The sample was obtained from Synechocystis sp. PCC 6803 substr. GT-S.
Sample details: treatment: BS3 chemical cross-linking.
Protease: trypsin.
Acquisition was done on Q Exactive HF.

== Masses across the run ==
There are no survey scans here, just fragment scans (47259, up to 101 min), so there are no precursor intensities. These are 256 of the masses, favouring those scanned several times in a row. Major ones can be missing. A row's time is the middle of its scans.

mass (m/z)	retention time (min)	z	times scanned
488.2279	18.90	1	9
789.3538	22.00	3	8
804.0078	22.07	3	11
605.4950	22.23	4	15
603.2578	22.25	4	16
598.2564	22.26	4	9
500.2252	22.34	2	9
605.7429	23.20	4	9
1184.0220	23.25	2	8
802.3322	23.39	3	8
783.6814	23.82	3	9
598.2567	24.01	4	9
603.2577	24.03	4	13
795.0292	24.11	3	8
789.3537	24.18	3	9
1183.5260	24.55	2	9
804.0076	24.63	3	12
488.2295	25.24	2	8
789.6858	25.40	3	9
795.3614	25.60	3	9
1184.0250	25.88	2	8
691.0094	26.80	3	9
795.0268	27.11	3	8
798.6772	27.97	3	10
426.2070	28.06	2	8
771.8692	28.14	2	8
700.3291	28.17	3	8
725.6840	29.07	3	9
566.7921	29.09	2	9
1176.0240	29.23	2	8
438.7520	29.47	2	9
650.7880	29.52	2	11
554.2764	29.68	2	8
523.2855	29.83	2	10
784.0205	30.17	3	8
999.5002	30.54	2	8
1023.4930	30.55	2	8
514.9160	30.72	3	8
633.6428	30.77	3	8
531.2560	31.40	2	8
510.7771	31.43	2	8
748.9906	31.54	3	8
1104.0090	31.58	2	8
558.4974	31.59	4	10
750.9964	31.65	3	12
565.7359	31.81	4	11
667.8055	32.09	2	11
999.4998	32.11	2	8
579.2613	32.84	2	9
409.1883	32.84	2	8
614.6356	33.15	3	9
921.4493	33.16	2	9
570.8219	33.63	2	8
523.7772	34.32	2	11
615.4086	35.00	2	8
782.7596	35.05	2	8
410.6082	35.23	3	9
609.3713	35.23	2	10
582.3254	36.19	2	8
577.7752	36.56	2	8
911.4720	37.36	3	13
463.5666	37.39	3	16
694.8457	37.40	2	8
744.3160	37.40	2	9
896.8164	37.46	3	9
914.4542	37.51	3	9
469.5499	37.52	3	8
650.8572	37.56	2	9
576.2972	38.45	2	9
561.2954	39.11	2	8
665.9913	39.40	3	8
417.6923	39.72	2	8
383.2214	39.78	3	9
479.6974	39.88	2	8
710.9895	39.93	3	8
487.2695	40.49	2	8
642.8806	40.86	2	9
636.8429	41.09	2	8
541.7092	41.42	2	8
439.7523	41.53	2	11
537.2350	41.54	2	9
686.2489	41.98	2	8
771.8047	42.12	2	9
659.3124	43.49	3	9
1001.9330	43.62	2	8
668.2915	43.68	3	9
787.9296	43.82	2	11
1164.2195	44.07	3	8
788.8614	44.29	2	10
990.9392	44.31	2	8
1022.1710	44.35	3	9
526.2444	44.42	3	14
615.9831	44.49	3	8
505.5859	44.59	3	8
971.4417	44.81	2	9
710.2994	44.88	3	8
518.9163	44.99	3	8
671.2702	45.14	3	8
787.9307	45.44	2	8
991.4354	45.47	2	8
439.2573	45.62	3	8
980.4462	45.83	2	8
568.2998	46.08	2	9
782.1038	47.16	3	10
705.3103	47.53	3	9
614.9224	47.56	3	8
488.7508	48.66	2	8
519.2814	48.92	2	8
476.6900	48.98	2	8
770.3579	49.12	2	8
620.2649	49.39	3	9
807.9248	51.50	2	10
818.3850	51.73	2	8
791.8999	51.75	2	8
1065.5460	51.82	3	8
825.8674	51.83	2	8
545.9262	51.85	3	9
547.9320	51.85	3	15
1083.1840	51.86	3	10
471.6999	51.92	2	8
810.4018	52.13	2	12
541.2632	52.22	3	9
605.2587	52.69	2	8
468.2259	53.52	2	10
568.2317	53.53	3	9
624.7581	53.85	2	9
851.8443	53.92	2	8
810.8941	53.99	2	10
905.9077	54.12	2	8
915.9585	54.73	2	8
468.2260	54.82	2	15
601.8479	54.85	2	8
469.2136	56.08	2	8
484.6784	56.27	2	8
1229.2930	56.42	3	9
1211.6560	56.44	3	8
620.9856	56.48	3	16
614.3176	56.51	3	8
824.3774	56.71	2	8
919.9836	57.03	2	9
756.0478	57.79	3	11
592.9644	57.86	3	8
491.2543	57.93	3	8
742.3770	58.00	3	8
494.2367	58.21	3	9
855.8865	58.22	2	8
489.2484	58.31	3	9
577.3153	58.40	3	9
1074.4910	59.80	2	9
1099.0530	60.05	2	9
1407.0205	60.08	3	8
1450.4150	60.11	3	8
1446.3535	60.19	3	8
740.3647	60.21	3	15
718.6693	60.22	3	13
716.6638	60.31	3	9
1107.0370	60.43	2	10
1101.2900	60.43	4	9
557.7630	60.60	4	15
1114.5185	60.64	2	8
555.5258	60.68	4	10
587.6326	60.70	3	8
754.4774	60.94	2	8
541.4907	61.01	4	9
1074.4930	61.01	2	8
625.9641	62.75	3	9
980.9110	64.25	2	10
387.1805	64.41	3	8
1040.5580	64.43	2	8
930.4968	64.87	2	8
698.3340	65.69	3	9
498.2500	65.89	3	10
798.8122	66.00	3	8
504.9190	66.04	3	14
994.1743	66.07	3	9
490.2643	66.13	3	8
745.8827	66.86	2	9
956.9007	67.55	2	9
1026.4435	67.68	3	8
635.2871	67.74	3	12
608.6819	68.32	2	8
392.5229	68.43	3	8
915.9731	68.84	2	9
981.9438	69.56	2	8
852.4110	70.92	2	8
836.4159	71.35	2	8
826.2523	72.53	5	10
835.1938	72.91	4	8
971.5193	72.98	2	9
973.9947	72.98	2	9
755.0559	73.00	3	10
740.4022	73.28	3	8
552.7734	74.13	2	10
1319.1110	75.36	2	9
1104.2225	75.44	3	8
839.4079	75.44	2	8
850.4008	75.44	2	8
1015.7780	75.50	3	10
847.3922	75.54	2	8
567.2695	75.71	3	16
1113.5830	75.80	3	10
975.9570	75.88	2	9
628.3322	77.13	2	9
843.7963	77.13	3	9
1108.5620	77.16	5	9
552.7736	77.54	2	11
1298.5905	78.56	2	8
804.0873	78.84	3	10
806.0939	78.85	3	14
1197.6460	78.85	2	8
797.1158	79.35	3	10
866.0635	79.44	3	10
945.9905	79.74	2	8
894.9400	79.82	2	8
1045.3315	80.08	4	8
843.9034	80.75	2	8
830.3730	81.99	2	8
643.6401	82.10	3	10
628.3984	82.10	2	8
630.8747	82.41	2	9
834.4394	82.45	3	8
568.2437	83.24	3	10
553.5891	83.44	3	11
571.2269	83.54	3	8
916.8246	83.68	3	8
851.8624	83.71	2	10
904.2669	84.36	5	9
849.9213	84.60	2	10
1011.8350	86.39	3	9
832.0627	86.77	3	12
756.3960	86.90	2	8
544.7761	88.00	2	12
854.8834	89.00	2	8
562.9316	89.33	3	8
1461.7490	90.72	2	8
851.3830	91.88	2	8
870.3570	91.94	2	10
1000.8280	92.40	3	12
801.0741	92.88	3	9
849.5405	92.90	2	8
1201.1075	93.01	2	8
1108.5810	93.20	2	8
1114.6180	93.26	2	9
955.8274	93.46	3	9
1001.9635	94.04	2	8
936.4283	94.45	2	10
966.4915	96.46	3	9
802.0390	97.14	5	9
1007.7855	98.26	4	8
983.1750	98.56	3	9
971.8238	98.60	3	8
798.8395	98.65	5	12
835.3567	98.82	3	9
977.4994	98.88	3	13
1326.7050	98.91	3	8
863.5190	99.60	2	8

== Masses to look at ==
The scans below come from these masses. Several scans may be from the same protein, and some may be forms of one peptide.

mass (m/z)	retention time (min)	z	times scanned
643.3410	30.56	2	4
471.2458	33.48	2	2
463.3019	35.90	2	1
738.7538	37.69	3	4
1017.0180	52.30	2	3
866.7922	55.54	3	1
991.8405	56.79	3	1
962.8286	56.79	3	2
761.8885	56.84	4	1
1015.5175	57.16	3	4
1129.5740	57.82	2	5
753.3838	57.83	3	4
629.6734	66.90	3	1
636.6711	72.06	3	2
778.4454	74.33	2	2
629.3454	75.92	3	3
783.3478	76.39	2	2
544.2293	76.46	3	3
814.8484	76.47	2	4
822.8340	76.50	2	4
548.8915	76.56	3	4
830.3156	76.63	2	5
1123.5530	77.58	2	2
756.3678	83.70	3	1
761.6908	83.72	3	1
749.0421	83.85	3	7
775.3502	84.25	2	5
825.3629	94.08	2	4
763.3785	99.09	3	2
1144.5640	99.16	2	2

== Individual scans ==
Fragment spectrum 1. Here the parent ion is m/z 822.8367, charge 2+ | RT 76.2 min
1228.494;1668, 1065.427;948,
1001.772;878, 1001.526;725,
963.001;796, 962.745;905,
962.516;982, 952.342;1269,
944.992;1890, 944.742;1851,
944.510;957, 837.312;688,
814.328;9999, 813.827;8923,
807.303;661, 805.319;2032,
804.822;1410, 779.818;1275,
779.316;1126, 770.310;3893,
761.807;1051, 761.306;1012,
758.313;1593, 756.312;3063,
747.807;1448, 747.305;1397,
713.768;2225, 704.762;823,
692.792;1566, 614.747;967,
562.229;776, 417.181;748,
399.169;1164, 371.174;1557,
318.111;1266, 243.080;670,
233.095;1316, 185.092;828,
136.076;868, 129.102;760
Ion assignments: {"952.34": "y8+", "1065.43": "y9+ +L", "1228.49": "y10+ +Y", "318.11": "b3+ +EMG", "417.18": "b4+ +V", "243.08": "b2-H2O+", "399.17": "b4-H2O+", "562.23": "b5-H2O+", "233.10": "a2+", "813.83": "precursor-H2O++", "814.33": "precursor-NH3++", "136.08": "imm Y"}
Top candidate: EMGVYLDYIC[Carbamidomethyl]SGLS with a potassium ion in place of a proton (+37.956 Da); the site is not settled [tentative]

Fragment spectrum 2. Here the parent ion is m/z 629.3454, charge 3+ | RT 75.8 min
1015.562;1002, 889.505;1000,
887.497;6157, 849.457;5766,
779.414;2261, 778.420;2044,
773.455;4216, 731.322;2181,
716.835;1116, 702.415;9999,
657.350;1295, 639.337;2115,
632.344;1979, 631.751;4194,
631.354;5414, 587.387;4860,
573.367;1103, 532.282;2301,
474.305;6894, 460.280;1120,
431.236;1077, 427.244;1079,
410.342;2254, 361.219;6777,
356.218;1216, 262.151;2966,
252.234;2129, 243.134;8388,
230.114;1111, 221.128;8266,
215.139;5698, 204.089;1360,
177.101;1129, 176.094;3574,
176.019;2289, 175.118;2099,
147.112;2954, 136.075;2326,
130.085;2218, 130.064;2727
Ion assignments: {"175.12": "y1+ +R", "262.15": "y2+ +S", "361.22": "y3+ +V", "474.31": "y4+ +I", "587.39": "y5+ +L", "702.42": "y6+ +D", "773.46": "y7+ +A", "887.50": "y8+ +N", "1015.56": "y9+ +Q", "243.13": "b2+ +LE", "356.22": "b3+ +I", "657.35": "b6+ +AET", "639.34": "b6-H2O+", "215.14": "a2+", "230.11": "internal-TQ"}
Top candidate: LEIAETLTQNADLIVSR [confident]

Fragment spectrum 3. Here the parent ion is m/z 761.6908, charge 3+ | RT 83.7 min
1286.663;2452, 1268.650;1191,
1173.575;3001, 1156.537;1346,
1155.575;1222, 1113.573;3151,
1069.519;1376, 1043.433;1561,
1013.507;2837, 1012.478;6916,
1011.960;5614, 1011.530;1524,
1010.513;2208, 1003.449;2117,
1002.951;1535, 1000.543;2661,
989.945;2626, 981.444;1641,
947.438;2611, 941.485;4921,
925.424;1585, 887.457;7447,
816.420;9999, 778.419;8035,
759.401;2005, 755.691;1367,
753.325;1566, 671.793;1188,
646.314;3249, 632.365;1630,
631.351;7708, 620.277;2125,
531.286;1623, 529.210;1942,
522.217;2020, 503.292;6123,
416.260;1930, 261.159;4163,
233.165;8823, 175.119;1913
Ion assignments: {"175.12": "y1+ +R", "416.26": "y4+ +GAL", "503.29": "y5+ +S", "631.35": "y6+ +Q", "778.42": "y7+ +F", "941.49": "y8+ +Y", "1113.57": "y10+ +TA", "947.44": "y17++", "1011.96": "y18++ +E", "261.16": "b2+ +FL", "1002.95": "y18-H2O++", "1003.45": "y18-NH3++", "233.17": "a2+", "755.69": "precursor-H2O+++"}
Top candidate: FLEGSELNELTAYFQSGALR plus a calcium ion in place of two protons (+37.947 Da), site not determined [tentative]

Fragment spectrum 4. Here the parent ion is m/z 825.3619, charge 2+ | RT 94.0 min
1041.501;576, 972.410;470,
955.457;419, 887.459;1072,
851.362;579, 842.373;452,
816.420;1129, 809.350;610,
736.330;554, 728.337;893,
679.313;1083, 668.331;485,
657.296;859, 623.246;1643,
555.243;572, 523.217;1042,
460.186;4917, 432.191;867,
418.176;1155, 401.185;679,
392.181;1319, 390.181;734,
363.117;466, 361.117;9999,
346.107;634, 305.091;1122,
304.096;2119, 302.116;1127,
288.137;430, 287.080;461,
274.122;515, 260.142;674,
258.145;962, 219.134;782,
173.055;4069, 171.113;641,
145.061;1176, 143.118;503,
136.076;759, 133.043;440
Ion assignments: {"219.13": "y2+ +LS", "523.22": "y5+ +C[Carbamidomethyl]SG", "173.06": "b1+ +[Carbamyl]-E", "304.10": "b2+ +M", "361.12": "b3+ +G", "460.19": "b4+ +V", "623.25": "b5+ +Y", "736.33": "b6+ +L", "851.36": "b7+ +D", "258.15": "y3-H2O+", "145.06": "a1+", "432.19": "a4+", "143.12": "internal-GL-CO", "171.11": "internal-GL", "274.12": "internal-IC[Carbamidomethyl]", "287.08": "internal-C[Carbamidomethyl]SG-H2O", "288.14": "internal-MGV", "305.09": "internal-C[Carbamidomethyl]SG", "392.18": "internal-YLD", "418.18": "internal-IC[Carbamidomethyl]SG", "555.24": "internal-YLDY", "133.04": "imm C(cam)", "136.08": "imm Y"}
Top candidate: [Carbamyl]-EMGVYLDYIC[Carbamidomethyl]SGLS [fairly confident]

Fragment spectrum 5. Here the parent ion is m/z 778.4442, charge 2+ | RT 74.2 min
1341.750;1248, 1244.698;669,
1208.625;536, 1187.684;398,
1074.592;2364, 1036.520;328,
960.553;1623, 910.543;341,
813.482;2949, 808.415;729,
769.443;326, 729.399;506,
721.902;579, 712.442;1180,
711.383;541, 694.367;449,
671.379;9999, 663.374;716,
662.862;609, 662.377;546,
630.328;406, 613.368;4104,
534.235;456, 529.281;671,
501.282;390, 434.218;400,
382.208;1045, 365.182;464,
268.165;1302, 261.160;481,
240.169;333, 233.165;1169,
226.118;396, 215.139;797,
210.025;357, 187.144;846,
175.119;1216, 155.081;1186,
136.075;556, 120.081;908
Ion assignments: {"175.12": "y1+ +R", "613.37": "y5+", "712.44": "y6+ +V", "813.48": "y7+ +T", "960.55": "y8+ +F", "1074.59": "y9+ +N", "1187.68": "y10+ +L", "1244.70": "y11+ +G", "1341.75": "y12+ +P", "671.38": "y12++", "721.90": "y13++ +T", "215.14": "b2+ +LT", "529.28": "y9-NH3++", "662.38": "y12-H2O++", "662.86": "y12-NH3++", "187.14": "a2+", "769.44": "precursor-H2O++", "155.08": "internal-PG", "268.17": "internal-PGL", "382.21": "internal-PGLN", "630.33": "internal-PGLNFT", "120.08": "imm F"}
Top candidate: LTPGLNFTVPILDR [confident]

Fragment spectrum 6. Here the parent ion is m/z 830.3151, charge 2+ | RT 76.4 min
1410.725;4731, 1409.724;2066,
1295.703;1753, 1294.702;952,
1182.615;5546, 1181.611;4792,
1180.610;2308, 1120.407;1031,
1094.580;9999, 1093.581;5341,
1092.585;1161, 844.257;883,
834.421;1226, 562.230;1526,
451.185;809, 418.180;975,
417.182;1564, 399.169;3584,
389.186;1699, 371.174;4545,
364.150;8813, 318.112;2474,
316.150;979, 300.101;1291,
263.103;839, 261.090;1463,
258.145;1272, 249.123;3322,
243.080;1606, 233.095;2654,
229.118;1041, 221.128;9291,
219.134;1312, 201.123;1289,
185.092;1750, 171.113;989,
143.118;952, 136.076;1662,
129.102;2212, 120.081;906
Ion assignments: {"219.13": "y2+ +LS", "261.09": "b2+ +EM", "318.11": "b3+ +G", "417.18": "b4+ +V", "201.12": "y2-H2O+", "258.15": "y3-H2O+", "243.08": "b2-H2O+", "300.10": "b3-H2O+", "399.17": "b4-H2O+", "562.23": "b5-H2O+", "233.10": "a2+", "389.19": "a4+", "136.08": "imm Y"}
Top candidate: EMGVYLDYIC[Carbamidomethyl]SGLS + an iron(III) ion in place of three protons (+52.911 Da) (site open) [tentative]

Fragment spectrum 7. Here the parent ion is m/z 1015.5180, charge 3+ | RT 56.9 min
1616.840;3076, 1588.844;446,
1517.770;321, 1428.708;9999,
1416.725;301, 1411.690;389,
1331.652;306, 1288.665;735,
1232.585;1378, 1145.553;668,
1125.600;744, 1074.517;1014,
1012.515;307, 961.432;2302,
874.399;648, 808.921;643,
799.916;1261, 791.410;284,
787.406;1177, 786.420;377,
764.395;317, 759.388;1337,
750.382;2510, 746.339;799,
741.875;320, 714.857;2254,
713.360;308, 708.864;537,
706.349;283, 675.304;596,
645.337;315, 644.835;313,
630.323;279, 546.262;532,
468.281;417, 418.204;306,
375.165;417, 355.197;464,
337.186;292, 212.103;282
Ion assignments: {"418.20": "y3+ +QDR", "546.26": "y4+ +Q", "675.30": "y5+ +E", "746.34": "y6+ +A", "874.40": "y7+ +Q", "961.43": "y8+ +S", "1074.52": "y9+ +I", "1145.55": "y10+ +A", "1232.59": "y11+ +S", "1331.65": "y12+ +V", "1428.71": "y13+ +P", "714.86": "y13++", "764.40": "y14++ +V", "787.41": "b9+", "1012.52": "b11+ +PQ", "1125.60": "b12+ +L", "1288.67": "b13+ +Y", "644.84": "b13++", "1416.73": "b14+ +Q", "708.86": "b14++", "1517.77": "b15+ +T", "759.39": "b15++", "1616.84": "b16+ +V", "808.92": "b16++", "1411.69": "y13-NH3+", "706.35": "y13-NH3++", "750.38": "b15-H2O++", "799.92": "b16-H2O++", "1588.84": "a16+", "355.20": "internal-PVSA", "468.28": "internal-PVSAI", "630.32": "internal-PQLYQ", "645.34": "b13++ isotope"}
Top candidate: ASGGSSLARPQLYQTVPVSAISQAEQQDR [confident]

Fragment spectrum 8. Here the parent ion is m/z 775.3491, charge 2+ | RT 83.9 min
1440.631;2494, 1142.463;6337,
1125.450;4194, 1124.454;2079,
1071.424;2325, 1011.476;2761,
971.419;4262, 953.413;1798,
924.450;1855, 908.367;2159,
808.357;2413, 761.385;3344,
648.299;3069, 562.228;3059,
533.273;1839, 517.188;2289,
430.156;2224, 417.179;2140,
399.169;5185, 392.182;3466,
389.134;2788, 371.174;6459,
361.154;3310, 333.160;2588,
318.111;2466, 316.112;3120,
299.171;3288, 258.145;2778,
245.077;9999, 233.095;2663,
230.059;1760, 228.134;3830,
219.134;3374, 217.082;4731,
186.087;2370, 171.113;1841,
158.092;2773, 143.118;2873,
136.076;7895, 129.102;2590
Ion assignments: {"219.13": "y2+ +LS", "318.11": "b3+ +EMG", "417.18": "b4+ +V", "808.36": "b7+ +YLD", "971.42": "b8+ +Y", "258.15": "y3-H2O+", "399.17": "b4-H2O+", "562.23": "b5-H2O+", "953.41": "b8-H2O+", "233.10": "a2+", "361.15": "internal-ICSG", "392.18": "internal-YLD", "136.08": "imm Y"}
Top candidate: EMGVYLDYICSGLS [fairly confident]

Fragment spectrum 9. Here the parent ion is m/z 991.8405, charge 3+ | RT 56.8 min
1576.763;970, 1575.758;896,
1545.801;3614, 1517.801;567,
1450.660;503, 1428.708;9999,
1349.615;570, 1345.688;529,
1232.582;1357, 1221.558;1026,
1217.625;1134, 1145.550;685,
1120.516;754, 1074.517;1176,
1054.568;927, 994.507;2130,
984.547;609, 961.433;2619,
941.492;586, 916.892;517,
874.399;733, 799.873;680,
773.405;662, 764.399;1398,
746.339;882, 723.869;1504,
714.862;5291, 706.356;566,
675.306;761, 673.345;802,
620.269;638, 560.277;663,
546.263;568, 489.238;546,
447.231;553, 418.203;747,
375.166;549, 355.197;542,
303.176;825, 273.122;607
Against scan 7, the neutral mass is about 71.03 Da lighter. Shared peaks include scan 7's y7+, y8+, y9+, y10+, y11+, y13+, y13++ and y14++. Moved by the same mass, divided by the ion's charge: scan 7's b11+ to 941.49 (b10+ here), b12+ to 1054.57 (b11+ here), b13+ to 1217.63 (b12+ here), b14+ to 1345.69 (b13+ here), b14++ to 673.35 (b13++ here).
Ion assignments: {"418.20": "y3+ +QDR", "546.26": "y4+ +Q", "675.31": "y5+ +E", "746.34": "y6+ +A", "874.40": "y7+ +Q", "961.43": "y8+ +S", "1074.52": "y9+ +I", "1145.55": "y10+ +A", "1232.58": "y11+ +S", "1428.71": "y13+ +PV", "714.86": "y13++", "764.40": "y14++ +V", "489.24": "b6+", "560.28": "b7+ +A", "941.49": "b10+ +RPQ", "1054.57": "b11+ +L", "1217.63": "b12+ +Y", "1345.69": "b13+ +Q", "673.35": "b13++", "723.87": "b14++ +T", "1545.80": "b15+ +V", "773.41": "b15++", "273.12": "y2-NH3+", "706.36": "y13-NH3++", "1517.80": "a15+", "355.20": "internal-PVSA"}
Top candidate: SGGSSLARPQLYQTVPVSAISQAEQQDR [confident]

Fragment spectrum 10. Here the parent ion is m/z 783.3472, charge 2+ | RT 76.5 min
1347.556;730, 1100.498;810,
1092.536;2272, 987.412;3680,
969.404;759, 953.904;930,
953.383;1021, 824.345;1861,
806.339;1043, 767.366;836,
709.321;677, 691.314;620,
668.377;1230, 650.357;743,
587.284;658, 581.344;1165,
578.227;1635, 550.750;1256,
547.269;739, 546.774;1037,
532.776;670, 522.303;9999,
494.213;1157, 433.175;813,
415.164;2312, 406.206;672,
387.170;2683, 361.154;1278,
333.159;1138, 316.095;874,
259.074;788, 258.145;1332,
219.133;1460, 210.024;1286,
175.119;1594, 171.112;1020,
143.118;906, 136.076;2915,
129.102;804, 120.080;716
Against scan 8, the neutral mass is about 16.00 Da heavier. The peaks in common include that scan's y2+. Shifted by that mass: that scan's b4+ to 433.18, b7+ to 824.35, b8+ to 987.41.
Ion assignments: {"219.13": "y2+ +LS", "433.18": "b4+", "709.32": "b6+ +YL", "824.35": "b7+ +D", "987.41": "b8+ +Y", "1100.50": "b9+ +I", "1347.56": "b12+ +CSG", "258.15": "y3-H2O+", "259.07": "b2-H2O+", "316.10": "b3-H2O+", "415.16": "b4-H2O+", "578.23": "b5-H2O+", "691.31": "b6-H2O+", "806.34": "b7-H2O+", "969.40": "b8-H2O+", "361.15": "internal-ICSG", "136.08": "imm Y"}
Top candidate: EM[Oxidation]GVYLDYICSGLS [fairly confident]

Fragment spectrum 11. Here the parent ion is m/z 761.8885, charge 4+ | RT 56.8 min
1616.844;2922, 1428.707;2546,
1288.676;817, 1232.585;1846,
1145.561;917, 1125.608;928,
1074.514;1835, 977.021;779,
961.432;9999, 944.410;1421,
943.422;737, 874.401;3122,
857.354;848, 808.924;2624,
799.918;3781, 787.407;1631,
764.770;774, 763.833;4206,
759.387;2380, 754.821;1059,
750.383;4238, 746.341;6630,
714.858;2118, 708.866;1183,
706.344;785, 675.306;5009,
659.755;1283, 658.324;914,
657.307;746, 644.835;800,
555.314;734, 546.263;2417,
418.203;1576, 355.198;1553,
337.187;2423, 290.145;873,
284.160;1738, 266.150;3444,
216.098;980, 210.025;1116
Same neutral mass as scan 7, at another charge and at about the same time. Recurring here: that scan's y6+, y7+, y8+, y9+, y10+, y11+, y13+ and y13++.
Ion assignments: {"290.15": "y2+ +DR", "418.20": "y3+ +Q", "546.26": "y4+ +Q", "675.31": "y5+ +E", "746.34": "y6+ +A", "874.40": "y7+ +Q", "961.43": "y8+ +S", "1074.51": "y9+ +I", "1145.56": "y10+ +A", "1232.59": "y11+ +S", "1428.71": "y13+ +PV", "714.86": "y13++", "216.10": "b3+ +ASG", "787.41": "b9+", "1125.61": "b12+ +PQL", "1288.68": "b13+ +Y", "644.84": "b13++", "708.87": "b14++ +Q", "759.39": "b15++ +T", "1616.84": "b16+ +V", "808.92": "b16++", "943.42": "y8-H2O+", "944.41": "y8-NH3+", "706.34": "y13-NH3++", "750.38": "b15-H2O++", "799.92": "b16-H2O++", "977.02": "b20-H2O++", "266.15": "internal-PVS-H2O", "284.16": "internal-PVS", "355.20": "internal-PVSA", "555.31": "internal-PVSAIS"}
Top candidate: ASGGSSLARPQLYQTVPVSAISQAEQQDR [confident]

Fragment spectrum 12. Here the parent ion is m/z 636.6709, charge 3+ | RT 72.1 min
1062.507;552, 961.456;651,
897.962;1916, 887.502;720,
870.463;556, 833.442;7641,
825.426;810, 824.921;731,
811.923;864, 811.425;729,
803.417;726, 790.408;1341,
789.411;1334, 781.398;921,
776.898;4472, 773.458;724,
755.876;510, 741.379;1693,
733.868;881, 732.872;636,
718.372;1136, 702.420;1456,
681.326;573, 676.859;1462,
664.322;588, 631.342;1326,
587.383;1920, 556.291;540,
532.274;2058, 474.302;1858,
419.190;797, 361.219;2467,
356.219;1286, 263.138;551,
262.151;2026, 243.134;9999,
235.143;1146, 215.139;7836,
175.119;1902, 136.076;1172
Ion assignments: none
Top candidate: no reliable match

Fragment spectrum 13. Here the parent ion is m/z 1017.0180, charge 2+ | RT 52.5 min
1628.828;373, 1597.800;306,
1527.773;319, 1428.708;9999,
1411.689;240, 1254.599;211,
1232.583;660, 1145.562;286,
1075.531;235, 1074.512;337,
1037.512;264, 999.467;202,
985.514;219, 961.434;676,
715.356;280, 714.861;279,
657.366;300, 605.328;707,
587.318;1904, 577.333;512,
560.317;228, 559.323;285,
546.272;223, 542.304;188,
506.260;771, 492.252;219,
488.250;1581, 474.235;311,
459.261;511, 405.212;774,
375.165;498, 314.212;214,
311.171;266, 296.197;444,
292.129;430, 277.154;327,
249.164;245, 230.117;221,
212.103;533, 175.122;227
Compared with scan 9, this peptide measures about 940.48 Da lighter. Recurring here: that scan's y4+, y8+, y9+, y10+, y11+, y13+ and y13++. Shifted by that mass: that scan's b12+ to 277.15 (b2+ here), b13+ to 405.21 (b3+ here), b15+ to 605.33 (b5+ here).
Ion assignments: {"175.12": "y1+ +R", "546.27": "y4+ +QQD", "961.43": "y8+", "1074.51": "y9+ +I", "1145.56": "y10+ +A", "1232.58": "y11+ +S", "1428.71": "y13+ +PV", "714.86": "y13++", "1527.77": "y14+ +V", "1628.83": "y15+ +T", "277.15": "b2+ +LY", "405.21": "b3+ +Q", "506.26": "b4+ +T", "605.33": "b5+ +V", "1411.69": "y13-NH3+", "488.25": "b4-H2O+", "587.32": "b5-H2O+", "1597.80": "b15-H2O+", "249.16": "a2+", "577.33": "a5+", "292.13": "internal-YQ", "296.20": "internal-VPV", "715.36": "y13++ isotope"}
Top candidate: LYQTVPVSAISQAEQQDR [confident]

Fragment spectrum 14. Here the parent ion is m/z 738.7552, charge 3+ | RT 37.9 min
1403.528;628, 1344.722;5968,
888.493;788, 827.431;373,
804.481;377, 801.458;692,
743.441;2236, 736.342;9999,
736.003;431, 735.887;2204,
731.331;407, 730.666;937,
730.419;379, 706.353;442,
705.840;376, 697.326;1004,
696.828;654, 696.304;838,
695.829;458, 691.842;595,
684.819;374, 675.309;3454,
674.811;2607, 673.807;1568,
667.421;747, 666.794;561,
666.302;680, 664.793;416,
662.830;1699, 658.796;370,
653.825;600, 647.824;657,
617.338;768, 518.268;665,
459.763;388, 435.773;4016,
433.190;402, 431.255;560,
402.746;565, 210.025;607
Ion assignments: none
Top candidate: no reliable match

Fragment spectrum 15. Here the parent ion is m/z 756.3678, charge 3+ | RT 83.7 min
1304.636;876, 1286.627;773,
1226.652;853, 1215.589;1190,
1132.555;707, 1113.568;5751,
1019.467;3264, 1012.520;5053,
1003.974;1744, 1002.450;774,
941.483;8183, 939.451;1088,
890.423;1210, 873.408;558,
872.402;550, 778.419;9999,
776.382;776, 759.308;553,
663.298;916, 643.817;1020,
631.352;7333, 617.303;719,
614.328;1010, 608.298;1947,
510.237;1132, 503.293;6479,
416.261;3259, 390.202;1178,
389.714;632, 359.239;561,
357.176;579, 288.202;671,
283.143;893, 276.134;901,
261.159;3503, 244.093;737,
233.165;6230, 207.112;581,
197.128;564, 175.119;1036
Ion assignments: {"175.12": "y1+ +R", "288.20": "y2+ +L", "359.24": "y3+ +A", "416.26": "y4+ +G", "503.29": "y5+ +S", "631.35": "y6+ +Q", "778.42": "y7+ +F", "389.71": "y7++", "941.48": "y8+ +Y", "1012.52": "y9+ +A", "1113.57": "y10+ +T", "1226.65": "y11+ +L", "939.45": "y17++", "1003.97": "y18++ +E", "261.16": "b2+ +FL", "390.20": "b3+ +E", "663.30": "b6+ +GSE", "776.38": "b7+ +L", "890.42": "b8+ +N", "614.33": "y6-NH3+", "233.17": "a2+", "276.13": "internal-FQ", "357.18": "internal-ELN", "510.24": "internal-AYFQ"}
Top candidate: FLEGSELNELTAYFQSGALR with a sodium ion in place of a proton (+21.982 Da); the site is not settled [fairly confident]

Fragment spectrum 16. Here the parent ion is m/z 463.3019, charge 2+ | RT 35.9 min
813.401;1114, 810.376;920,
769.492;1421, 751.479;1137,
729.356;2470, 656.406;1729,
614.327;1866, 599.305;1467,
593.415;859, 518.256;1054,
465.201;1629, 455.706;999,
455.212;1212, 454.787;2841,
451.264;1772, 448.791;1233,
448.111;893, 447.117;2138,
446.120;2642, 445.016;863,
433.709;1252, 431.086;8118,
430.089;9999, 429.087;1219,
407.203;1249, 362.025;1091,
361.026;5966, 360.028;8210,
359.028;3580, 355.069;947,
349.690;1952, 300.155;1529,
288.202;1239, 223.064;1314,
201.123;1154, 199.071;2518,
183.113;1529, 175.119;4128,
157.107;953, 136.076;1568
Ion assignments: {"175.12": "y1+ +R", "656.41": "y6+", "769.49": "y7+ +I", "593.42": "b5+", "751.48": "b7+ +SA", "157.11": "y1-H2O+", "288.20": "b5-H2O++", "454.79": "precursor-NH3++"}
Top candidate: RIPIISAR [fairly confident]

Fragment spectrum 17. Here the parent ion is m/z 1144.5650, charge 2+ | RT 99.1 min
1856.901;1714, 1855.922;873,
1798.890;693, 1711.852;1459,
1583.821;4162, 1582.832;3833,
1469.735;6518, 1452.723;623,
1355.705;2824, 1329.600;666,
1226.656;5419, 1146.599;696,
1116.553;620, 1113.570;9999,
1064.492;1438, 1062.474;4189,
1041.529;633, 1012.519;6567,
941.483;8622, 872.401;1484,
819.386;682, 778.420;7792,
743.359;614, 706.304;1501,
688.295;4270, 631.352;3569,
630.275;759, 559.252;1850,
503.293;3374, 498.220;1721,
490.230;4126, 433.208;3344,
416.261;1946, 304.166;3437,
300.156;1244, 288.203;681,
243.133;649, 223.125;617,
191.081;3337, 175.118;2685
Compared with scan 15, the neutral mass is about 21.03 Da heavier. Shared peaks include that scan's y4+, y5+, y6+, y7+, y8+, y9+, y10+ and y11+.
Ion assignments: {"175.12": "y1+ +R", "288.20": "y2+ +L", "416.26": "y4+ +GA", "503.29": "y5+ +S", "631.35": "y6+ +Q", "778.42": "y7+ +F", "941.48": "y8+ +Y", "1012.52": "y9+ +A", "1113.57": "y10+ +T", "1226.66": "y11+ +L", "1355.71": "y12+ +E", "1469.74": "y13+ +N", "1582.83": "y14+ +L", "1711.85": "y15+ +E", "1798.89": "y16+ +S", "1855.92": "y17+ +G", "191.08": "b1+ +[Carbamyl]-F", "304.17": "b2+ +L", "433.21": "b3+ +E", "490.23": "b4+ +G", "706.30": "b6+ +SE", "819.39": "b7+ +L", "1062.47": "b9+ +NE", "1452.72": "y13-NH3+", "559.25": "b5-H2O+", "688.30": "b6-H2O+", "243.13": "internal-LE", "300.16": "internal-LEG"}
Top candidate: [Carbamyl]-FLEGSELNELTAYFQSGALR [fairly confident]

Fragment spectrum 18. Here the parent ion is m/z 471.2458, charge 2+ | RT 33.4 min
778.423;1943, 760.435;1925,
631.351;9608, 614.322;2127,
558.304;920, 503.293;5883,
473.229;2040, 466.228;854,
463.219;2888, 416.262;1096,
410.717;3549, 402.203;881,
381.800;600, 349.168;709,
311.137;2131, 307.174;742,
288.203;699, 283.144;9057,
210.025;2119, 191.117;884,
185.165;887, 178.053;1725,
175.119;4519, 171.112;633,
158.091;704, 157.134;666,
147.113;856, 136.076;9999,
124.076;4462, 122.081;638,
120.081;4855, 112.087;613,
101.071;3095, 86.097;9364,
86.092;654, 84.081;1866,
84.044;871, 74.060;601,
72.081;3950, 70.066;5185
Against scan 15, this peptide measures about 1325.60 Da lighter. The peaks in common include that scan's y1+, y2+, y4+, y5+, y6+ and y7+.
Ion assignments: {"175.12": "y1+ +R", "288.20": "y2+ +L", "416.26": "y4+ +GA", "503.29": "y5+ +S", "631.35": "y6+ +Q", "778.42": "y7+ +F", "311.14": "b2+ +YF", "158.09": "y1-NH3+", "614.32": "y6-NH3+", "307.17": "y6-H2O++", "283.14": "a2+", "84.04": "imm Q-NH3", "86.10": "imm L/I", "101.07": "imm Q", "112.09": "imm R-NH3", "120.08": "imm F", "136.08": "imm Y"}
Top candidate: YFQSGALR [confident]

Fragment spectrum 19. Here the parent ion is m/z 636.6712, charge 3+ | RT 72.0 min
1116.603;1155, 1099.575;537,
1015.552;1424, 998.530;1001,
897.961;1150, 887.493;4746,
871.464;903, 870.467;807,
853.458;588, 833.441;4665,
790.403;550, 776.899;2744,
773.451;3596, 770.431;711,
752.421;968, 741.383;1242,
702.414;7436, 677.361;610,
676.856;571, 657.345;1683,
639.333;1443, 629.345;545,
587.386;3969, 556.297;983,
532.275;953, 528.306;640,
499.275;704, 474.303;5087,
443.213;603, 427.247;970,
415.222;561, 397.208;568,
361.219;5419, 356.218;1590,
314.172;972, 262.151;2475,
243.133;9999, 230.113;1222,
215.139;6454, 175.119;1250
Ion assignments: none
Top candidate: unknown

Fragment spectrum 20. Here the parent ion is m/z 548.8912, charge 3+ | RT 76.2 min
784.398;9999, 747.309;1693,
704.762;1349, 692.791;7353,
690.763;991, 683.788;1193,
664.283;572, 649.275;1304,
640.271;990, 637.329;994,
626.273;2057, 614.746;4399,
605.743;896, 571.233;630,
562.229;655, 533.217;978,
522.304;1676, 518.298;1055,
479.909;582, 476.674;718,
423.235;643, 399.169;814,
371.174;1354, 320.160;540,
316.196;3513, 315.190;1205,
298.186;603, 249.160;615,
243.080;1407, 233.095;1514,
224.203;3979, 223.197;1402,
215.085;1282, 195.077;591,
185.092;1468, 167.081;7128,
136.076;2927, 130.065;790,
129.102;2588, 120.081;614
Ion assignments: {"243.08": "b2-H2O+", "399.17": "b4-H2O+", "562.23": "b5-H2O+", "233.10": "a2+", "136.08": "imm Y"}
Top candidate: EMGVYLDYIC[Carbamidomethyl]SGLS + a calcium ion in place of two protons (+37.947 Da) (site open) [tentative]

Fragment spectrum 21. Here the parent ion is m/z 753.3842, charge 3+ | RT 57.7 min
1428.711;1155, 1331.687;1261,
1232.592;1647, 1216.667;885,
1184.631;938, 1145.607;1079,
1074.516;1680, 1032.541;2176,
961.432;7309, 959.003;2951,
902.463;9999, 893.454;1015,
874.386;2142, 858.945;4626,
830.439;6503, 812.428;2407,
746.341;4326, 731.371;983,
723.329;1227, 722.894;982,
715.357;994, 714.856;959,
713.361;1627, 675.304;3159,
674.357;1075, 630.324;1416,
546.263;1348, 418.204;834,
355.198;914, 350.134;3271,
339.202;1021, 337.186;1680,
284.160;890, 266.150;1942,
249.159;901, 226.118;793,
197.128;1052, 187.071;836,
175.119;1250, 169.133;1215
Relative to scan 13, the neutral mass is about 225.11 Da heavier. The peaks in common include that scan's y1+, y4+, y8+, y9+, y11+, y13+ and y13++. Moved by the same mass: scan 13's b3+ to 630.32 (b5+ here), b4+ to 731.37 (b6+ here), b5+ to 830.44 (b7+ here).
Ion assignments: {"175.12": "y1+ +R", "418.20": "y3+ +QD", "546.26": "y4+ +Q", "675.30": "y5+ +E", "746.34": "y6+ +A", "961.43": "y8+ +SQ", "1074.52": "y9+ +I", "1232.59": "y11+ +SA", "1428.71": "y13+ +PV", "714.86": "y13++", "226.12": "b2+ +PQ", "339.20": "b3+ +L", "630.32": "b5+ +YQ", "731.37": "b6+ +T", "830.44": "b7+ +V", "1184.63": "b11+", "713.36": "b6-H2O+", "812.43": "b7-H2O+", "169.13": "internal-VP-CO", "197.13": "internal-VP", "266.15": "internal-PVS-H2O", "284.16": "internal-PVS", "355.20": "internal-PVSA", "715.36": "y13++ isotope"}
Top candidate: PQLYQTVPVSAISQAEQQDR [confident]

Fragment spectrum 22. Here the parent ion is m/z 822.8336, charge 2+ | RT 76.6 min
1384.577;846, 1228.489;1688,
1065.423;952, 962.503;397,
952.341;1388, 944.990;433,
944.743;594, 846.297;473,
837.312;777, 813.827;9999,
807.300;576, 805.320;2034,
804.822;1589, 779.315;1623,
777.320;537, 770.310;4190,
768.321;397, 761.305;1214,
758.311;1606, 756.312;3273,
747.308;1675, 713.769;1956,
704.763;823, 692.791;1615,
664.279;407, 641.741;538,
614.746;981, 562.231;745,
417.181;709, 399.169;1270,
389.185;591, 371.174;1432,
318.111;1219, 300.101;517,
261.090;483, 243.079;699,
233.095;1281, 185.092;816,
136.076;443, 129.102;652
Ion assignments: {"952.34": "y8+", "1065.42": "y9+ +L", "1228.49": "y10+ +Y", "1384.58": "y12+ +GV", "261.09": "b2+ +EM", "318.11": "b3+ +G", "417.18": "b4+ +V", "846.30": "b7+ +YLD[Cation:Ca]", "243.08": "b2-H2O+", "300.10": "b3-H2O+", "399.17": "b4-H2O+", "562.23": "b5-H2O+", "233.10": "a2+", "389.19": "a4+", "813.83": "precursor-H2O++", "136.08": "imm Y"}
Top candidate: EMGVYLDYIC[Carbamidomethyl]SGLS plus a calcium ion in place of two protons (+37.947 Da), site not determined [tentative]

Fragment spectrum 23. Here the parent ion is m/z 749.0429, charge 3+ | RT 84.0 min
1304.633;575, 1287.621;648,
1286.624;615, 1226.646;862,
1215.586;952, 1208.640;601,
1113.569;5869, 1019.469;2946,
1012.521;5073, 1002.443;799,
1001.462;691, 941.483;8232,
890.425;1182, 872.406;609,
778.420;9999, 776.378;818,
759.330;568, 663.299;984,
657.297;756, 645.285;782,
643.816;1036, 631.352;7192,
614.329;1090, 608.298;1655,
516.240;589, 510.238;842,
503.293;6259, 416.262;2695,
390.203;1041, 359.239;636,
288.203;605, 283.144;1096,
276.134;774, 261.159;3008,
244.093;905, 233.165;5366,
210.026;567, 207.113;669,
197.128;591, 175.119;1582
Compared with scan 15, this peptide measures about 21.97 Da lighter. Recurring here: scan 15's y4+, y5+, y6+, y7+, y8+, y9+, y10+ and y11+.
Ion assignments: {"175.12": "y1+ +R", "288.20": "y2+ +L", "359.24": "y3+ +A", "416.26": "y4+ +G", "503.29": "y5+ +S", "631.35": "y6+ +Q", "778.42": "y7+ +F", "941.48": "y8+ +Y", "1012.52": "y9+ +A", "1113.57": "y10+ +T", "1226.65": "y11+ +L", "261.16": "b2+ +FL", "390.20": "b3+ +E", "663.30": "b6+ +GSE", "776.38": "b7+ +L", "890.43": "b8+ +N", "1019.47": "b9+ +E", "1304.63": "b12+ +LTA", "614.33": "y6-NH3+", "1208.64": "y11-H2O+", "516.24": "b5-H2O+", "645.29": "b6-H2O+", "872.41": "b8-H2O+", "1001.46": "b9-H2O+", "1002.44": "b9-NH3+", "1215.59": "b11-H2O+", "1286.62": "b12-H2O+", "1287.62": "b12-NH3+", "233.17": "a2+", "244.09": "internal-NE", "276.13": "internal-FQ", "510.24": "internal-AYFQ"}
Top candidate: FLEGSELNELTAYFQSGALR [confident]

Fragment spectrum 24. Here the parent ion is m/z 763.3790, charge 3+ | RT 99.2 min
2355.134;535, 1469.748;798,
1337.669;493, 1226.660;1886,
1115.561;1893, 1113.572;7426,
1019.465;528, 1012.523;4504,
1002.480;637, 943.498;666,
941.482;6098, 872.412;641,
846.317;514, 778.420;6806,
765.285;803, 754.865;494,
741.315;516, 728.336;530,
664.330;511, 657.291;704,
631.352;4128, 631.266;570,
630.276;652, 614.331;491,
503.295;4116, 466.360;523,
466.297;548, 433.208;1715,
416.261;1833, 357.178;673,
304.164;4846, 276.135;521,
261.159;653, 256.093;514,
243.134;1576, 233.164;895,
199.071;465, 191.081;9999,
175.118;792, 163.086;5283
Same neutral mass as scan 17, in a different charge state and at about the same time. The peaks in common include that scan's y5+, y6+, y7+, y8+, y9+, y10+, y11+ and y13+.
Ion assignments: {"175.12": "y1+ +R", "416.26": "y4+ +GAL", "503.30": "y5+ +S", "631.35": "y6+ +Q", "778.42": "y7+ +F", "941.48": "y8+ +Y", "1012.52": "y9+ +A", "1113.57": "y10+ +T", "1226.66": "y11+ +L", "1469.75": "y13+ +NE", "191.08": "b1+ +[Carbamyl]-F", "304.16": "b2+ +L", "433.21": "b3+ +E", "614.33": "y6-NH3+", "1337.67": "y12-H2O+", "163.09": "a1+", "243.13": "internal-LE", "276.14": "internal-FQ", "357.18": "internal-ELN"}
Top candidate: [Carbamyl]-FLEGSELNELTAYFQSGALR [fairly confident]

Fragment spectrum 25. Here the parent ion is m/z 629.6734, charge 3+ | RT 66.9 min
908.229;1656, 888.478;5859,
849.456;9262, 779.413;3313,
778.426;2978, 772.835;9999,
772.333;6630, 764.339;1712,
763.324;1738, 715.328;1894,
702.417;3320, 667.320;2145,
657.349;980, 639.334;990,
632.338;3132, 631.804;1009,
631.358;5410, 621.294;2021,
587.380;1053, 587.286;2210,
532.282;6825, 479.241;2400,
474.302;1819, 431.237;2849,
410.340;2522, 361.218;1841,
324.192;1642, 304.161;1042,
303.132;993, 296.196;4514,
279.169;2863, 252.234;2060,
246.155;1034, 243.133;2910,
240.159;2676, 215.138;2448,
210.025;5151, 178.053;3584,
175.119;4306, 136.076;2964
Relative to scan 2, the neutral mass is about 0.98 Da heavier. Recurring here: scan 2's b2+, b6+, y1+, y3+, y4+, y5+ and y6+. Moved by the same mass: scan 2's y8+ to 888.48.
Ion assignments: {"175.12": "y1+ +R", "361.22": "y3+ +VS", "474.30": "y4+ +I", "587.38": "y5+ +L", "702.42": "y6+ +D", "888.48": "y8+ +N[Deamidated]A", "243.13": "b2+ +LE", "657.35": "b6+", "639.33": "b6-H2O+", "215.14": "a2+"}
Top candidate: LEIAETLTQN[Deamidated]ADLIVSR [fairly confident]

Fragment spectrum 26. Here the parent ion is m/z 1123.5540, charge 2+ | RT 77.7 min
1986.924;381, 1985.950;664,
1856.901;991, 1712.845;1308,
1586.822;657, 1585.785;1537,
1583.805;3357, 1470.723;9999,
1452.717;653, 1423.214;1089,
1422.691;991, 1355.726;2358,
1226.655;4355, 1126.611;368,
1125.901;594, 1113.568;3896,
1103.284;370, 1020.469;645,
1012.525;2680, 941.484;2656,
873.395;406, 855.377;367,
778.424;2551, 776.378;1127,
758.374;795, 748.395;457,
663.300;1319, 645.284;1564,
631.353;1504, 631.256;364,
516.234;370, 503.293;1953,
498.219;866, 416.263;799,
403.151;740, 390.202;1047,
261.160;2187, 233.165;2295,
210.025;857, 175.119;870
Relative to scan 23, the neutral mass is about 0.99 Da heavier. The peaks in common include that scan's y4+, y5+, y6+, y7+, y8+, y9+, y10+ and y11+.
Ion assignments: {"175.12": "y1+ +R", "416.26": "y4+ +GAL", "503.29": "y5+ +S", "631.35": "y6+ +Q", "778.42": "y7+ +F", "941.48": "y8+ +Y", "1012.53": "y9+ +A", "1113.57": "y10+ +T", "1226.66": "y11+ +L", "1470.72": "y13+ +N[Deamidated]E", "1583.81": "y14+ +L", "1712.85": "y15+ +E", "1856.90": "y17+ +GS", "1985.95": "y18+ +E", "261.16": "b2+ +FL", "390.20": "b3+ +E", "663.30": "b6+ +GSE", "776.38": "b7+ +L", "1452.72": "y13-H2O+", "645.28": "b6-H2O+", "758.37": "b7-H2O+", "873.40": "b8-H2O+", "233.17": "a2+"}
Top candidate: FLEGSELN[Deamidated]ELTAYFQSGALR [fairly confident]

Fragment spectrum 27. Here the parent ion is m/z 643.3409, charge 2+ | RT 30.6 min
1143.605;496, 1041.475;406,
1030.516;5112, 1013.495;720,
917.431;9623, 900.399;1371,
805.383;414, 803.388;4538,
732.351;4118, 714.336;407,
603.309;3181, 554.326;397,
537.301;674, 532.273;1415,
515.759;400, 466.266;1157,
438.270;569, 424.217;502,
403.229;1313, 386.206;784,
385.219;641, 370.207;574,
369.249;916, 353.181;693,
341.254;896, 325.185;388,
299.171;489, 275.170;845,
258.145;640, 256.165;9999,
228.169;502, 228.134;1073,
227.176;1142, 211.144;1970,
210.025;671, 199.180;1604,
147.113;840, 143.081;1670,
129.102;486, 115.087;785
Ion assignments: {"147.11": "y1+ +K", "275.17": "y2+ +Q", "403.23": "y3+ +Q", "532.27": "y4+ +E", "603.31": "y5+ +A", "732.35": "y6+ +E", "803.39": "y7+ +A", "917.43": "y8+ +N", "1030.52": "y9+ +L", "515.76": "y9++", "1143.61": "y10+ +I", "143.08": "b2+ +AA", "256.17": "b3+ +I", "369.25": "b4+ +L", "554.33": "b6+ +NA", "129.10": "y1-H2O+", "258.15": "y2-NH3+", "385.22": "y3-H2O+", "386.21": "y3-NH3+", "714.34": "y6-H2O+", "900.40": "y8-NH3+", "1013.50": "y9-NH3+", "466.27": "b5-NH3+", "537.30": "b6-NH3+", "115.09": "a2+", "228.17": "a3+", "341.25": "a4+", "199.18": "internal-IL-CO", "227.18": "internal-IL", "228.13": "internal-LN", "299.17": "internal-LNA"}
Top candidate: AAILNAEAEQQK [confident]

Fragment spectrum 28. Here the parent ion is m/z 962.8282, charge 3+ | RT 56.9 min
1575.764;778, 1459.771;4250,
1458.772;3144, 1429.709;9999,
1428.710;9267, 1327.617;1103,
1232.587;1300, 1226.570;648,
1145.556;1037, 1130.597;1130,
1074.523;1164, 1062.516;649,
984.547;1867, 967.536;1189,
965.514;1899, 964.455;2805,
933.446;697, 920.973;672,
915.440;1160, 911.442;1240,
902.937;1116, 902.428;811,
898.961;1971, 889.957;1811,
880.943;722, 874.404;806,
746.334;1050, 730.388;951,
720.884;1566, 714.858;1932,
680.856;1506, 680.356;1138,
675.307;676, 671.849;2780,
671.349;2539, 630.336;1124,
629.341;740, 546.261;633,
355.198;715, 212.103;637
Against scan 9, the neutral mass is about 87.04 Da lighter. The peaks in common include scan 9's y4+, y5+, y7+, y9+, y10+, y11+, y13+ and y13++. Moved by the same mass, divided by the ion's charge: scan 9's b11+ to 967.54 (b10+ here), b12+ to 1130.60 (b11+ here), b14++ to 680.36 (b13++ here), b15+ to 1458.77 (b14+ here).
Ion assignments: {"546.26": "y4+", "675.31": "y5+ +E", "874.40": "y7+ +QA", "1074.52": "y9+ +IS", "1145.56": "y10+ +A", "1232.59": "y11+ +S", "1428.71": "y13+ +PV", "714.86": "y13++", "629.34": "b7+", "967.54": "b10+ +PQL", "1130.60": "b11+ +Y", "680.36": "b13++ +QT", "1458.77": "b14+ +V", "671.35": "b13-H2O++", "720.88": "b14-H2O++", "355.20": "internal-PVSA", "671.85": "b13-H2O++ isotope", "680.86": "b13++ isotope", "1429.71": "y13+ isotope", "1459.77": "b14+ isotope"}
Top candidate: GGSSLARPQLYQTVPVSAISQAEQQDR [fairly confident]

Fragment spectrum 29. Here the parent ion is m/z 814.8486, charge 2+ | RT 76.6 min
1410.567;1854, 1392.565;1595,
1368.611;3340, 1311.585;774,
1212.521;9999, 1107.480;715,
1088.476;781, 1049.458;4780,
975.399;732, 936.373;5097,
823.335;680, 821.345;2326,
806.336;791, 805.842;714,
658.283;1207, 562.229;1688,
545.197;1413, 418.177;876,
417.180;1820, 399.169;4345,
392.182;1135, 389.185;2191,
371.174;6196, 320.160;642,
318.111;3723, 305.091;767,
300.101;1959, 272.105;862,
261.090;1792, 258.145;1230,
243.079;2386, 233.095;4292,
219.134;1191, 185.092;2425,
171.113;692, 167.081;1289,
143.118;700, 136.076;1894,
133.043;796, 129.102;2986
Ion assignments: none
Top candidate: no peptide assigned

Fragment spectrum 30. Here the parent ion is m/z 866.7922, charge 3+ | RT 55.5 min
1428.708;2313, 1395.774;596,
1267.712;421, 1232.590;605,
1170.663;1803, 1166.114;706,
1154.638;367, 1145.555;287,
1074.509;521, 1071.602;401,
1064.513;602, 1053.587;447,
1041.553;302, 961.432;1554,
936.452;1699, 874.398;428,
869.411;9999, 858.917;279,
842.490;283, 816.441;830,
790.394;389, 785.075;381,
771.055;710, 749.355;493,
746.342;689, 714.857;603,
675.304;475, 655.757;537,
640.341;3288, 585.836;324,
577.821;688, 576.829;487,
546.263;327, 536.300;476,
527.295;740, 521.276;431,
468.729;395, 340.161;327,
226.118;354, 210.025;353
Against scan 28, the neutral mass is about 288.11 Da lighter. The peaks in common include scan 28's y4+, y5+, y7+, y9+, y10+, y11+, y13+ and y13++. Shifted by that mass, divided by the ion's charge: scan 28's b11+ to 842.49 (b7+ here), b13++ to 536.30 (b9++ here), b14+ to 1170.66 (b10+ here).
Ion assignments: {"546.26": "y4+", "675.30": "y5+ +E", "746.34": "y6+ +A", "874.40": "y7+ +Q", "961.43": "y8+ +S", "1074.51": "y9+ +I", "1145.56": "y10+ +A", "1232.59": "y11+ +S", "1428.71": "y13+ +PV", "714.86": "y13++", "842.49": "b7+", "1071.60": "b9+ +QT", "536.30": "b9++", "1170.66": "b10+ +V", "585.84": "b10++", "1267.71": "b11+ +P", "1053.59": "b9-H2O+", "527.30": "b9-H2O++", "576.83": "b10-H2O++"}
Top candidate: LARPQLYQTVPVSAISQAEQQDR [confident]

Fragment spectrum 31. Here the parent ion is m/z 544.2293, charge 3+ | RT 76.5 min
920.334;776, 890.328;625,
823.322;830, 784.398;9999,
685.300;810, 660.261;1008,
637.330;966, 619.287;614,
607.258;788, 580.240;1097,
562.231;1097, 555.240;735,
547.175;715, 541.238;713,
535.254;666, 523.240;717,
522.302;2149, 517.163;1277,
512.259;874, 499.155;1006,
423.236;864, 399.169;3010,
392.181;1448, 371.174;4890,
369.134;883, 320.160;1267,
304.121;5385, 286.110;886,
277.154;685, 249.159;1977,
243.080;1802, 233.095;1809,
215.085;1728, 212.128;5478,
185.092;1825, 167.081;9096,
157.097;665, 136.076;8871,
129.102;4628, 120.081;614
Ion assignments: none
Top candidate: unknown

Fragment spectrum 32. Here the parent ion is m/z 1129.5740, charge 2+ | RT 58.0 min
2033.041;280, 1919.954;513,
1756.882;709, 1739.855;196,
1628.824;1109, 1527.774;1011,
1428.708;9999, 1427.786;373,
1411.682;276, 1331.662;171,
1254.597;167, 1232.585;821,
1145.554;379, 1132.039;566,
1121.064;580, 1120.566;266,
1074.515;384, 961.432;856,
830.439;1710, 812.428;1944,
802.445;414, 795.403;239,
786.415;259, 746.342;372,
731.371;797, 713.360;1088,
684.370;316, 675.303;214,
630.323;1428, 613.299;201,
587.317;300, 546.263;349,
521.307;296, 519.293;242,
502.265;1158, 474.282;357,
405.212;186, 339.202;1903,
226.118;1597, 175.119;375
The same neutral mass as scan 21, at another charge and at about the same time. The peaks in common include that scan's y1+, y4+, y5+, y6+, y8+, y9+, y11+ and y13+.
Ion assignments: {"175.12": "y1+ +R", "546.26": "y4+ +QQD", "675.30": "y5+ +E", "746.34": "y6+ +A", "961.43": "y8+ +SQ", "1074.52": "y9+ +I", "1145.55": "y10+ +A", "1232.59": "y11+ +S", "1331.66": "y12+ +V", "1428.71": "y13+ +P", "1527.77": "y14+ +V", "1628.82": "y15+ +T", "1756.88": "y16+ +Q", "1919.95": "y17+ +Y", "2033.04": "y18+ +L", "226.12": "b2+ +PQ", "339.20": "b3+ +L", "502.27": "b4+ +Y", "630.32": "b5+ +Q", "731.37": "b6+ +T", "830.44": "b7+ +V", "1411.68": "y13-NH3+", "1739.86": "y16-NH3+", "613.30": "b5-NH3+", "713.36": "b6-H2O+", "812.43": "b7-H2O+", "802.45": "a7+", "1120.57": "precursor-H2O++", "1121.06": "precursor-NH3++", "405.21": "internal-QLY"}
Top candidate: PQLYQTVPVSAISQAEQQDR [confident]

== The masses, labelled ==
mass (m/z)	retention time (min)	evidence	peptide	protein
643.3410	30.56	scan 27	AAILNAEAEQQK	slr1128
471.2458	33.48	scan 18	YFQSGALR	apcE
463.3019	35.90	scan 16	RIPIISAR	secY
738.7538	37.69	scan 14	unassigned	-
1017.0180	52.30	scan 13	LYQTVPVSAISQAEQQDR	apcE
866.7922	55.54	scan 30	LARPQLYQTVPVSAISQAEQQDR	apcE
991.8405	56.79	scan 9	SGGSSLARPQLYQTVPVSAISQAEQQDR	apcE
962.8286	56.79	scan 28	GGSSLARPQLYQTVPVSAISQAEQQDR	apcE
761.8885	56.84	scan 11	ASGGSSLARPQLYQTVPVSAISQAEQQDR	apcE
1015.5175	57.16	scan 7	ASGGSSLARPQLYQTVPVSAISQAEQQDR	apcE
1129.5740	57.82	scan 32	PQLYQTVPVSAISQAEQQDR	apcE
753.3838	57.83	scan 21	PQLYQTVPVSAISQAEQQDR	apcE
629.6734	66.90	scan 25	LEIAETLTQN[Deamidated]ADLIVSR	apcE
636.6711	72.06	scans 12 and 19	unassigned	-
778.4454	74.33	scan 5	LTPGLNFTVPILDR	slr1128
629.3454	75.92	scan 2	LEIAETLTQNADLIVSR	apcE
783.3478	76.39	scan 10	EM[Oxidation]GVYLDYICSGLS	apcB
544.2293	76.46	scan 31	unassigned	-
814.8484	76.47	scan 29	unassigned	-
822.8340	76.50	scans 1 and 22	EMGVYLDYIC[Carbamidomethyl]SGLS with a calcium ion in place of two protons (+37.947 Da) (unlocalised) (only a guess)	apcB, if the peptide is right
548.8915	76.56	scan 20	EMGVYLDYIC[Carbamidomethyl]SGLS + a calcium ion in place of two protons (+37.947 Da) (site open) (only a guess)	apcB, if the peptide is right
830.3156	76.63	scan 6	EMGVYLDYIC[Carbamidomethyl]SGLS + an iron(III) ion in place of three protons (+52.911 Da) (site open) (only a guess)	apcB, if the peptide is right
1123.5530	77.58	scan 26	FLEGSELN[Deamidated]ELTAYFQSGALR	apcE
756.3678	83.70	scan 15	FLEGSELNELTAYFQSGALR, carrying a sodium ion in place of a proton (+21.982 Da) at an undetermined site	apcE
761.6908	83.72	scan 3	FLEGSELNELTAYFQSGALR plus a calcium ion in place of two protons (+37.947 Da), site not determined (only a guess)	apcE, if the peptide is right
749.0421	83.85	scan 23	FLEGSELNELTAYFQSGALR	apcE
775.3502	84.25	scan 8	EMGVYLDYICSGLS	apcB
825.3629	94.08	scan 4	[Carbamyl]-EMGVYLDYIC[Carbamidomethyl]SGLS	apcB
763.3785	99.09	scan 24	[Carbamyl]-FLEGSELNELTAYFQSGALR	apcE
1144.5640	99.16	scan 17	[Carbamyl]-FLEGSELNELTAYFQSGALR	apcE

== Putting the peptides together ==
- Scans 2, 7, 9, 11, 13, 15, 17, 18, 21, 23, 24, 25, 26, 28, 30 and 32: 9 peptides of Phycobiliprotein ApcE (apcE, Q55544). These scans cover residues 5-70 of its 896 residues. Scan 3 may belong here too.
- Scans 5 and 27: 2 peptides of Uncharacterized protein slr1128 (slr1128, P72655). These scans cover residues 41-54 and 217-228 of its 321 residues.